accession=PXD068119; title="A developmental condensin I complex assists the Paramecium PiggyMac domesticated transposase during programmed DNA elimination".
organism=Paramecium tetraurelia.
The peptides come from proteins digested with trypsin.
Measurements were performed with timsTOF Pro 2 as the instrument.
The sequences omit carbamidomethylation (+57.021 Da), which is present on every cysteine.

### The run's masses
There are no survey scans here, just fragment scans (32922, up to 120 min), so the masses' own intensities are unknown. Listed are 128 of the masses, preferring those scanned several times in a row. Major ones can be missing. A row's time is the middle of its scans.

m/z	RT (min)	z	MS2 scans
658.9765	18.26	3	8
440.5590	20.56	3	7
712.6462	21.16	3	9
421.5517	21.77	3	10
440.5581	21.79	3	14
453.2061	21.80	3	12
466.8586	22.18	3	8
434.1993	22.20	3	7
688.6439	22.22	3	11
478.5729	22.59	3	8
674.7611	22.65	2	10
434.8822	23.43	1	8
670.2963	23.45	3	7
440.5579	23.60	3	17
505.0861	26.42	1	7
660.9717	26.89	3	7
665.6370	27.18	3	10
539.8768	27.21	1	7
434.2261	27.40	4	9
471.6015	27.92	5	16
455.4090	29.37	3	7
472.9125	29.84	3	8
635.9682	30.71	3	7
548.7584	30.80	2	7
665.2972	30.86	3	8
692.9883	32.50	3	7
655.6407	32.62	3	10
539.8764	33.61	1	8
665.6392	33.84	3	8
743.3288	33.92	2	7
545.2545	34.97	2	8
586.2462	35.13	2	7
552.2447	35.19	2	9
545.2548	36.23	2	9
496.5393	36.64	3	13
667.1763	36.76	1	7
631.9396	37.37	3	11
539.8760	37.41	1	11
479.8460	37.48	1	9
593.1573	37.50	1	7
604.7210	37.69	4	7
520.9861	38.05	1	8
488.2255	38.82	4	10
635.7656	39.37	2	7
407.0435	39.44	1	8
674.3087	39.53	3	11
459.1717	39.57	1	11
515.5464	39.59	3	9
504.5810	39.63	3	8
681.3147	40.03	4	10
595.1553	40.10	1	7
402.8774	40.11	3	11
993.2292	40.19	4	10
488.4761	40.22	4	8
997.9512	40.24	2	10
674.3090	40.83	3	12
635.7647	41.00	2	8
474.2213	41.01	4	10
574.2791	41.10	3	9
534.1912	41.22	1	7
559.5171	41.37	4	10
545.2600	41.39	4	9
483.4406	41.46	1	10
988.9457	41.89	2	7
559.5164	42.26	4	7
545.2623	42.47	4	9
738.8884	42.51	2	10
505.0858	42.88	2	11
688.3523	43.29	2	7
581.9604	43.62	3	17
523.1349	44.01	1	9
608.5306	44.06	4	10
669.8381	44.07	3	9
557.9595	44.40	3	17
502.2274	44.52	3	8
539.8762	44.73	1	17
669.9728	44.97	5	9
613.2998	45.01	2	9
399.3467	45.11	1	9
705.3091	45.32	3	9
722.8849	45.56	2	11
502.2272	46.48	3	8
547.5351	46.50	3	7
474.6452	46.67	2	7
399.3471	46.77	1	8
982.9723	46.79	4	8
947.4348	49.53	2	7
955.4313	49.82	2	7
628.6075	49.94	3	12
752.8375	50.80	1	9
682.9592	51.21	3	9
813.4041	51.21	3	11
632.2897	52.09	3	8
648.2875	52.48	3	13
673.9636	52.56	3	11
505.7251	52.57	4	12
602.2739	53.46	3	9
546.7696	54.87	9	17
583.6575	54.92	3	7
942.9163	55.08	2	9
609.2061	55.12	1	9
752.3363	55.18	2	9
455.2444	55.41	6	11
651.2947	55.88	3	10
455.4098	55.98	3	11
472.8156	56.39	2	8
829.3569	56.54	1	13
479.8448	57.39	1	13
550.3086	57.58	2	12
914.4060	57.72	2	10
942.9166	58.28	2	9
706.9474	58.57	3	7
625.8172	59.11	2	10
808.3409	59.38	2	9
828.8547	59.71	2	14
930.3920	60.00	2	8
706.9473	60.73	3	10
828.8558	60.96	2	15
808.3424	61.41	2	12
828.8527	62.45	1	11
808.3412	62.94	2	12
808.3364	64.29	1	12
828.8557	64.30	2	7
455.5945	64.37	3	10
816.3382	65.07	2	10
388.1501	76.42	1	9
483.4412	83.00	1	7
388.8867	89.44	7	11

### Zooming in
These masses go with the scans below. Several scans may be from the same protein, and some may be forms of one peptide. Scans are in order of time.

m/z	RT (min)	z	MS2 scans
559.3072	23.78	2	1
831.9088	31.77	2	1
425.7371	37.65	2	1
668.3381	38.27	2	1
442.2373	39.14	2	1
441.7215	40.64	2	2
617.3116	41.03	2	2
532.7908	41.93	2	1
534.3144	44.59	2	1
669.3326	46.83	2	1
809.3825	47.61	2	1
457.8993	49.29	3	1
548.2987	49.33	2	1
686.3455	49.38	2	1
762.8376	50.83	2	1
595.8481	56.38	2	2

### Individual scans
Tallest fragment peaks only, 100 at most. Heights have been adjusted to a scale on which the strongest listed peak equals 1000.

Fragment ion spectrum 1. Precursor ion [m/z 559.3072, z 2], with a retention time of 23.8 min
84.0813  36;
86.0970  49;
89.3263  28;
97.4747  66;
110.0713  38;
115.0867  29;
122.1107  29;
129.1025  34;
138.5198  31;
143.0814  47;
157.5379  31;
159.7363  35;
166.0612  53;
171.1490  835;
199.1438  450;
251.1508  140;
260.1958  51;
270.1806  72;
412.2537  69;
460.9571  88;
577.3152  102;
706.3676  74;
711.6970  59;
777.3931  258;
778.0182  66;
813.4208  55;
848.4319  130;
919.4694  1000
Fragment annotation: [(84.0813, "imm(K-NH3)"), (86.0970, "imm(L/I)"), (115.0867, "AA-CO internal"), (129.1025, "y1-H2O"), (143.0814, "AA internal"), (171.1490, "a2"), (199.1438, "b2"), (260.1958, "y2"), (270.1806, "b3"), (412.2537, "b5"), (577.3152, "y5"), (706.3676, "y6"), (777.3931, "y7"), (848.4319, "y8"), (919.4694, "y9")]
ID: VVAAAESTELK (prob. 0.99)
Source protein: Chromosome undetermined scaffold_20, whole genome shotgun sequence (GSPATT00008251001, A0CLN5)

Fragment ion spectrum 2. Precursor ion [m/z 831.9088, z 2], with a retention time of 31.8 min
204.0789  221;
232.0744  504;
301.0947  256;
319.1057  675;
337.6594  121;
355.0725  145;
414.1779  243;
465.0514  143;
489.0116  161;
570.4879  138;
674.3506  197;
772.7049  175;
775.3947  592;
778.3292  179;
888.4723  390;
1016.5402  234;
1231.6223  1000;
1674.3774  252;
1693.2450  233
Fragment annotation: [(204.0789, "a2"), (232.0744, "b2"), (301.0947, "b3-H2O"), (319.1057, "b3"), (414.1779, "b4-H2O"), (674.3506, "y7"), (775.3947, "y8"), (888.4723, "y9"), (1016.5402, "y10"), (1231.6223, "y12")]
ID: CASINTQLTTSGANPK (prob. 0.90)
Source protein: TNFR-Cys domain-containing protein (GSPATT00032674001, A0BWA5)

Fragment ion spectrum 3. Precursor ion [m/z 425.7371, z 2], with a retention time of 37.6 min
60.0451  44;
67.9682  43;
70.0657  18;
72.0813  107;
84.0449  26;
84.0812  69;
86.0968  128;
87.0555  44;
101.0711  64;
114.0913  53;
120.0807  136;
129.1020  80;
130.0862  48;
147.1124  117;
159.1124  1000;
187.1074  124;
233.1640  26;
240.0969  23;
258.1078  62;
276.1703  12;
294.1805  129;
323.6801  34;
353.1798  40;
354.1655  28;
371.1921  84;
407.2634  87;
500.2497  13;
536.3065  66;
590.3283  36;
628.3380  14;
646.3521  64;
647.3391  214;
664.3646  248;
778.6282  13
Fragment annotation: [(60.0451, "a1"), (72.0813, "imm(V)"), (84.0449, "imm(E-H2O)"), (84.0812, "imm(K-NH3)"), (86.0968, "imm(L/I)"), (101.0711, "imm(Q)"), (120.0807, "imm(F)"), (129.1020, "y1-H2O"), (130.0862, "y1-NH3"), (147.1124, "y1"), (159.1124, "a2"), (187.1074, "b2"), (240.0969, "QE-H2O internal"), (258.1078, "QE internal"), (276.1703, "y2-H2O"), (294.1805, "y2"), (323.6801, "y5-H2O^2"), (353.1798, "QEL-H2O internal"), (371.1921, "QEL internal"), (407.2634, "y3"), (536.3065, "y4"), (646.3521, "y5-H2O"), (647.3391, "y5-NH3"), (664.3646, "y5")]
ID: SVQELFK (prob. 0.98)
Source protein: Chromosome undetermined scaffold_20, whole genome shotgun sequence (GSPATT00008251001, A0CLN5)

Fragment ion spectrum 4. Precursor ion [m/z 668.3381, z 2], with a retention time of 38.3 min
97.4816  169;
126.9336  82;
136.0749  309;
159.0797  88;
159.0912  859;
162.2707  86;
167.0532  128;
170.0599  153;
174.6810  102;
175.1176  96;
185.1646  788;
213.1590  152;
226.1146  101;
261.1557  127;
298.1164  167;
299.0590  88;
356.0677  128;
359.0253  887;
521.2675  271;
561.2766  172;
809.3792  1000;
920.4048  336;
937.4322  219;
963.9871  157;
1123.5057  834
Fragment annotation: [(136.0749, "imm(Y)"), (159.0912, "imm(W)"), (185.1646, "a2"), (213.1590, "b2"), (261.1557, "y2"), (521.2675, "y4"), (809.3792, "y7"), (920.4048, "y8-NH3"), (937.4322, "y8"), (1123.5057, "y9")]
ID: IVWQSSNPYNK (prob. 0.99)
Source protein: Transmembrane protein (GSPATT00016990001, A0DHT6)

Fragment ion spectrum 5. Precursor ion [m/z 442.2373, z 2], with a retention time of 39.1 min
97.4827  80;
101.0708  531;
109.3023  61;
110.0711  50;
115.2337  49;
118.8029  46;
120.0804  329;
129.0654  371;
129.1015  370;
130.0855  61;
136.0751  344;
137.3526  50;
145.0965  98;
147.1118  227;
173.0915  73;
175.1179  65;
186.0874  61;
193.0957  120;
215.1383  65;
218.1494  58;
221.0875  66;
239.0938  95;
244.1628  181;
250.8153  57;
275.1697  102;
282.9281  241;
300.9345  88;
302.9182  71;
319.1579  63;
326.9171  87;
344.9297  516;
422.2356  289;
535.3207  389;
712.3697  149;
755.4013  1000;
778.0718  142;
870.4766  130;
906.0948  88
Fragment annotation: [(101.0708, "a2"), (120.0804, "imm(F)"), (129.0654, "b2"), (129.1015, "y1-H2O"), (130.0855, "y1-NH3"), (136.0751, "imm(Y)"), (147.1118, "y1"), (186.0874, "b3"), (218.1494, "y2"), (275.1697, "y3"), (422.2356, "y4"), (535.3207, "y5"), (755.4013, "y7")]
ID: GAGYLFGAK (prob. 0.99)
Source protein: Serine/threonine-protein phosphatase (GSPATT00005882001, A0BZR3)

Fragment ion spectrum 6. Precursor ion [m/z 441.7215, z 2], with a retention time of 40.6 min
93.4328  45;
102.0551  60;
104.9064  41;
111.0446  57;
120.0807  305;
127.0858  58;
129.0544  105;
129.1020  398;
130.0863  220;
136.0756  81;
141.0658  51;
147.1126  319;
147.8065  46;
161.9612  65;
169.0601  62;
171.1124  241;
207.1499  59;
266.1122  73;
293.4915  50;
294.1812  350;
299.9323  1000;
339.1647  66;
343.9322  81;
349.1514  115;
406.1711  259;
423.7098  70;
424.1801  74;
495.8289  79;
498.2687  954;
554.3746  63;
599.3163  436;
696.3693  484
Fragment annotation: [(102.0551, "a1"), (120.0807, "imm(F)"), (129.1020, "y1-H2O"), (130.0863, "y1-NH3"), (147.1126, "y1"), (169.0601, "b2-H2O"), (266.1122, "b3-H2O"), (294.1812, "y2"), (424.1801, "b5-H2O"), (498.2687, "y4"), (599.3163, "y5"), (696.3693, "y6")]
ID: EGPTGFFK (prob. 0.99)
Source protein: ADP/ATP translocase (GSPATT00003311001, A0DZ75)

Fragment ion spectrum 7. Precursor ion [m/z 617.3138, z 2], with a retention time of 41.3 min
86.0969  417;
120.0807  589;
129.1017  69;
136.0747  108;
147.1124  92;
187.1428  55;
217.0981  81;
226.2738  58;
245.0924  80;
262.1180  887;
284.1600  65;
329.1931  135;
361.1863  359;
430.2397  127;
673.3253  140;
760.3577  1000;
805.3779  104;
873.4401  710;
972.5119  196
Fragment annotation: [(86.0969, "imm(L/I)"), (120.0807, "imm(F)"), (245.0924, "b2-NH3"), (262.1180, "b2"), (329.1931, "y3"), (361.1863, "b3"), (430.2397, "y4"), (673.3253, "y6"), (760.3577, "y7"), (873.4401, "y8"), (972.5119, "y9")]
ID: FNVLSNETPGR (prob. 0.99)
Source protein: protein-synthesizing GTPase (GSPATT00011016001, A0CVN1)

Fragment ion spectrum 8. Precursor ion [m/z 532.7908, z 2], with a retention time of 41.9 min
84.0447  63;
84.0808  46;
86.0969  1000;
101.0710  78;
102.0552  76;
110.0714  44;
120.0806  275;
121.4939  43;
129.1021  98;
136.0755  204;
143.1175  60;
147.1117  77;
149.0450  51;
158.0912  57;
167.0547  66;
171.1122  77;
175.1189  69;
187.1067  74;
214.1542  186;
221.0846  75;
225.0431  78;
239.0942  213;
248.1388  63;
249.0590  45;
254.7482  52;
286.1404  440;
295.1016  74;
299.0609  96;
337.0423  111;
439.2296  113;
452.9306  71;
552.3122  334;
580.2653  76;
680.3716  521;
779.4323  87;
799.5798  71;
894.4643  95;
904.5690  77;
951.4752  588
Fragment annotation: [(84.0447, "imm(Q-NH3)"), (86.0969, "imm(L/I)"), (101.0710, "imm(Q)"), (136.0755, "imm(Y)"), (143.1175, "a2"), (158.0912, "y1-NH3"), (171.1122, "b2"), (175.1189, "y1"), (286.1404, "b3"), (439.2296, "y3"), (552.3122, "y4"), (680.3716, "y5"), (779.4323, "y6"), (894.4643, "y7"), (951.4752, "y8")]
ID: LGDVQLTYR (prob. 0.99)
Source protein: a variant or close relative of Succinate dehydrogenase [ubiquinone] flavoprotein subunit, mitochondrial (GSPATT00008605001, A0CMZ7)

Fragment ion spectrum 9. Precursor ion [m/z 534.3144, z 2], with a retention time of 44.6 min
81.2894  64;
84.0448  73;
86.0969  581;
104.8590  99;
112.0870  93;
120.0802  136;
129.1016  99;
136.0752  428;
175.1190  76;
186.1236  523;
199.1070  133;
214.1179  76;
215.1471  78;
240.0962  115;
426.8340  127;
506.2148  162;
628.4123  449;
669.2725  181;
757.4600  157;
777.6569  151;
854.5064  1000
Fragment annotation: [(84.0448, "imm(E-H2O)"), (86.0969, "imm(L/I)"), (112.0870, "imm(R-NH3)"), (175.1190, "y1"), (186.1236, "a2"), (214.1179, "b2"), (628.4123, "y5"), (757.4600, "y6"), (854.5064, "y7")]
ID: NVPELIVQR (prob. 0.99)
Source protein: Ribosome biogenesis protein BMS1/TSR1 C-terminal domain-containing protein (GSPATT00034170001, A0C1M6)

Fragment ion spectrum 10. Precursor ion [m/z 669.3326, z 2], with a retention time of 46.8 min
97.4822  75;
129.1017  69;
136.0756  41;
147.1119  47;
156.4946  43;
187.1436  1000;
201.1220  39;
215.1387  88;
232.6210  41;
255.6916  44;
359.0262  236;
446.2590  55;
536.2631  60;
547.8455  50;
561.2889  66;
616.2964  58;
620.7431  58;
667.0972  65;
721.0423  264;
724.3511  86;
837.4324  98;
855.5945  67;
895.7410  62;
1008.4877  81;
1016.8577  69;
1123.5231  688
Fragment annotation: [(129.1017, "y1-H2O"), (136.0756, "imm(Y)"), (147.1119, "y1"), (187.1436, "a2"), (215.1387, "b2"), (446.2590, "y4"), (561.2889, "y5"), (724.3511, "y6"), (837.4324, "y7"), (1008.4877, "y9"), (1123.5231, "y10")]
ID: TIDGNLYDVAEK (prob. 0.99)
Source protein: Chromosome undetermined scaffold_20, whole genome shotgun sequence (GSPATT00008251001, A0CLN5)

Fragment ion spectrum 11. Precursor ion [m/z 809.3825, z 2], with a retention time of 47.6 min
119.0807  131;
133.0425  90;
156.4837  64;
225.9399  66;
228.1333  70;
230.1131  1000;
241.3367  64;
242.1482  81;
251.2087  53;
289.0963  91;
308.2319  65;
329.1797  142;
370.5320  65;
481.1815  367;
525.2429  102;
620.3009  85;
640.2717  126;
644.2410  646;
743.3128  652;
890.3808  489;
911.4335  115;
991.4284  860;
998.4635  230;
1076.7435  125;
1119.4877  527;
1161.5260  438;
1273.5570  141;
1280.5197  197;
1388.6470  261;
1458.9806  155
Fragment annotation: [(133.0425, "imm(C(cam))"), (230.1131, "b2"), (329.1797, "b3"), (525.2429, "y4"), (620.3009, "b5"), (640.2717, "y5"), (911.4335, "y8"), (998.4635, "y9"), (1161.5260, "y10"), (1388.6470, "y12")]
ID: TQVQYSGTIDCFAK (prob. 0.99)
Source protein: ADP/ATP translocase (GSPATT00003311001, A0DZ75)

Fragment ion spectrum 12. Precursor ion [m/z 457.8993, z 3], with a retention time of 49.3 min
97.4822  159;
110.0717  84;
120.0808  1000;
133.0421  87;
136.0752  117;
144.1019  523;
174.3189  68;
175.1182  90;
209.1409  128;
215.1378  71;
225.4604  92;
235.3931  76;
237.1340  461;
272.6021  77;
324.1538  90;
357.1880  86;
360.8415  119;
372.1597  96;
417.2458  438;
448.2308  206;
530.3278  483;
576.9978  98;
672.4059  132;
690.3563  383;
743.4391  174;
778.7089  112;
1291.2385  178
Fragment annotation: [(110.0717, "imm(H)"), (120.0808, "imm(F)"), (133.0421, "imm(C(cam))"), (175.1182, "y1"), (209.1409, "a2"), (237.1340, "b2"), (417.2458, "y3"), (448.2308, "b4"), (530.3278, "y4"), (690.3563, "y5")]
ID: HVPNFSCLIER (prob. 0.99)
Source protein: Transmembrane protein (GSPATT00016990001, A0DHT6)

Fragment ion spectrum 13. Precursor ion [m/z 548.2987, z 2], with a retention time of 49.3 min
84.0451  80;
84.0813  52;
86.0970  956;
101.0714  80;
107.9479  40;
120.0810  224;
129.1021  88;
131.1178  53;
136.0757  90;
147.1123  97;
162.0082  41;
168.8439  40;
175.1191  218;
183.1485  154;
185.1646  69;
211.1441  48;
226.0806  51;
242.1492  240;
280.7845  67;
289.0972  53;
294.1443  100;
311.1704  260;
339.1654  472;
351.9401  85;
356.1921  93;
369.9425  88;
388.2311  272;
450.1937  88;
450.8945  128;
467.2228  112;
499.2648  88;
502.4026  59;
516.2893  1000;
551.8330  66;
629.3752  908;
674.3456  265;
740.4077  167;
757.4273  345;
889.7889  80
Fragment annotation: [(84.0451, "a1"), (86.0970, "imm(L/I)"), (101.0714, "imm(Q)"), (175.1191, "y1"), (226.0806, "b2"), (242.1492, "LQ internal"), (311.1704, "a3"), (339.1654, "b3"), (356.1921, "NLQ internal"), (388.2311, "y3"), (450.1937, "b4-NH3"), (467.2228, "b4"), (499.2648, "y4-NH3"), (516.2893, "y4"), (629.3752, "y5"), (740.4077, "y6-NH3"), (757.4273, "y6")]
ID: [Gln->pyro-Glu]-QNLQIQNVR (prob. 0.99)
Source protein: Ubiquitin-like domain-containing protein (GSPATT00012821001, A0D2P6)

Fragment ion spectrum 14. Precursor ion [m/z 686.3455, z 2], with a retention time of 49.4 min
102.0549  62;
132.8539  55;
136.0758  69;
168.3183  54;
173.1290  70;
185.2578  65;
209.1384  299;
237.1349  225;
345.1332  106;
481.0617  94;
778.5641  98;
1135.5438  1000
Fragment annotation: [(102.0549, "imm(E)"), (209.1384, "a2"), (237.1349, "b2"), (1135.5438, "y9")]
ID: HVPNFSCLIER (prob. 0.60)
Source protein: Transmembrane protein (GSPATT00016990001, A0DHT6), if the peptide is right

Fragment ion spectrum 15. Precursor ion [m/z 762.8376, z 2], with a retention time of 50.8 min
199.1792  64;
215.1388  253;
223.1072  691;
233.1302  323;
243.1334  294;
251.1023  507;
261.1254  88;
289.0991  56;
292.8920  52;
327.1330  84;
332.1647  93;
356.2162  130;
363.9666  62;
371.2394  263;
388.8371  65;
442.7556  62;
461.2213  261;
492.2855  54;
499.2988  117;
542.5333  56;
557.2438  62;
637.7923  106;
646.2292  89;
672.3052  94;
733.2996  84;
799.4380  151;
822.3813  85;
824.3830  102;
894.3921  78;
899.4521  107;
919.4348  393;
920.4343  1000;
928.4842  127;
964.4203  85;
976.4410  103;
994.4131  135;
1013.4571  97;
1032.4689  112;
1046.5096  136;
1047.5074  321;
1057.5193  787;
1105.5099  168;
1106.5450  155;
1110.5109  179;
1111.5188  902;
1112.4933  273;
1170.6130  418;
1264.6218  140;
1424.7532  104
Fragment annotation: no assignments
ID: unidentified

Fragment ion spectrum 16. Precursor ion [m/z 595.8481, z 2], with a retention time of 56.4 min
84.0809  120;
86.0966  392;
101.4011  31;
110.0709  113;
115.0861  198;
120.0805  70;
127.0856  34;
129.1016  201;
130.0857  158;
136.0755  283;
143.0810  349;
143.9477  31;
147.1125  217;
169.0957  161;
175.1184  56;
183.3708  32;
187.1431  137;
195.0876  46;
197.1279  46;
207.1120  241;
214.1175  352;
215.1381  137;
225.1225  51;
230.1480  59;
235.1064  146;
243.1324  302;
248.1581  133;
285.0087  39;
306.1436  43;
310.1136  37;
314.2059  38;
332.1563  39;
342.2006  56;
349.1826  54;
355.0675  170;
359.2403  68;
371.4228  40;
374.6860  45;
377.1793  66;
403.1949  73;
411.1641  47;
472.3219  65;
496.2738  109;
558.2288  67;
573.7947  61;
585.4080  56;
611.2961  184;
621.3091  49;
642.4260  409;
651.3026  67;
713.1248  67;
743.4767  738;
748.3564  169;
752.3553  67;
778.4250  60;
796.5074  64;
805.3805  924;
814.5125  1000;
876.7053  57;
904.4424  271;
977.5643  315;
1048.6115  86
Fragment annotation: [(86.0966, "imm(L/I)"), (115.0861, "a2"), (136.0755, "imm(Y)"), (143.0810, "b2"), (175.1184, "y1"), (207.1120, "AY-CO internal"), (214.1175, "b3"), (235.1064, "AY internal"), (306.1436, "AAY internal"), (359.2403, "y3"), (377.1793, "b4"), (472.3219, "y4"), (585.4080, "y5"), (642.4260, "y6"), (743.4767, "y7"), (796.5074, "y8-H2O"), (814.5125, "y8"), (977.5643, "y9"), (1048.6115, "y10")]
ID: AAAYATGLLLAR (prob. 0.99)
Source protein: Chromosome undetermined scaffold_20, whole genome shotgun sequence (GSPATT00008251001, A0CLN5)

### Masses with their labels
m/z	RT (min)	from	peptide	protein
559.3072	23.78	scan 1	VVAAAESTELK	Chromosome undetermined scaffold_20, whole genome shotgun sequence (A0CLN5)
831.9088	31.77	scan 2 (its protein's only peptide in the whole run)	CASINTQLTTSGANPK	TNFR-Cys domain-containing protein (A0BWA5) (rests on one peptide)
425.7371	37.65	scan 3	SVQELFK	Chromosome undetermined scaffold_20, whole genome shotgun sequence (A0CLN5)
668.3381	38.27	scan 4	IVWQSSNPYNK	Transmembrane protein (A0DHT6)
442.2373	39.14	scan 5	GAGYLFGAK	Serine/threonine-protein phosphatase (A0BZR3)
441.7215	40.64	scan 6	EGPTGFFK	ADP/ATP translocase (A0DZ75)
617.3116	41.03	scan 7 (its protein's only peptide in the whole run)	FNVLSNETPGR	protein-synthesizing GTPase (A0CVN1) (rests on one peptide)
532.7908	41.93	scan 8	LGDVQLTYR	a variant or close relative of Succinate dehydrogenase [ubiquinone] flavoprotein subunit, mitochondrial (A0CMZ7)
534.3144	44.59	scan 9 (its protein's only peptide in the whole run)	NVPELIVQR	Ribosome biogenesis protein BMS1/TSR1 C-terminal domain-containing protein (A0C1M6) (rests on one peptide)
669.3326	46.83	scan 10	TIDGNLYDVAEK	Chromosome undetermined scaffold_20, whole genome shotgun sequence (A0CLN5)
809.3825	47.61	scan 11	TQVQYSGTIDCFAK	ADP/ATP translocase (A0DZ75)
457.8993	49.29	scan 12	HVPNFSCLIER	Transmembrane protein (A0DHT6)
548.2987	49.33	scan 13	[Gln->pyro-Glu]-QNLQIQNVR	Ubiquitin-like domain-containing protein (A0D2P6)
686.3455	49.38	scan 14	HVPNFSCLIER (uncertain)	Transmembrane protein (A0DHT6), if the peptide is right
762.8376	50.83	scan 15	not assigned	-
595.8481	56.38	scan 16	AAAYATGLLLAR	Chromosome undetermined scaffold_20, whole genome shotgun sequence (A0CLN5)

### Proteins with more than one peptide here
- Scans 1, 3, 10 and 16: 4 peptides of Chromosome undetermined scaffold_20, whole genome shotgun sequence (GSPATT00008251001, A0CLN5). These scans cover residues 74-84, 96-107, 124-135 and 247-253 of its 313 residues.
- Scans 4 and 12: 2 peptides of Transmembrane protein (GSPATT00016990001, A0DHT6). These scans cover residues 21-31 and 79-89 of its 277 residues. Scan 14 may belong here too.
- Scans 6 and 11: 2 peptides of ADP/ATP translocase (GSPATT00003311001, A0DZ75). These scans cover residues 253-266 and 271-278 of its 310 residues.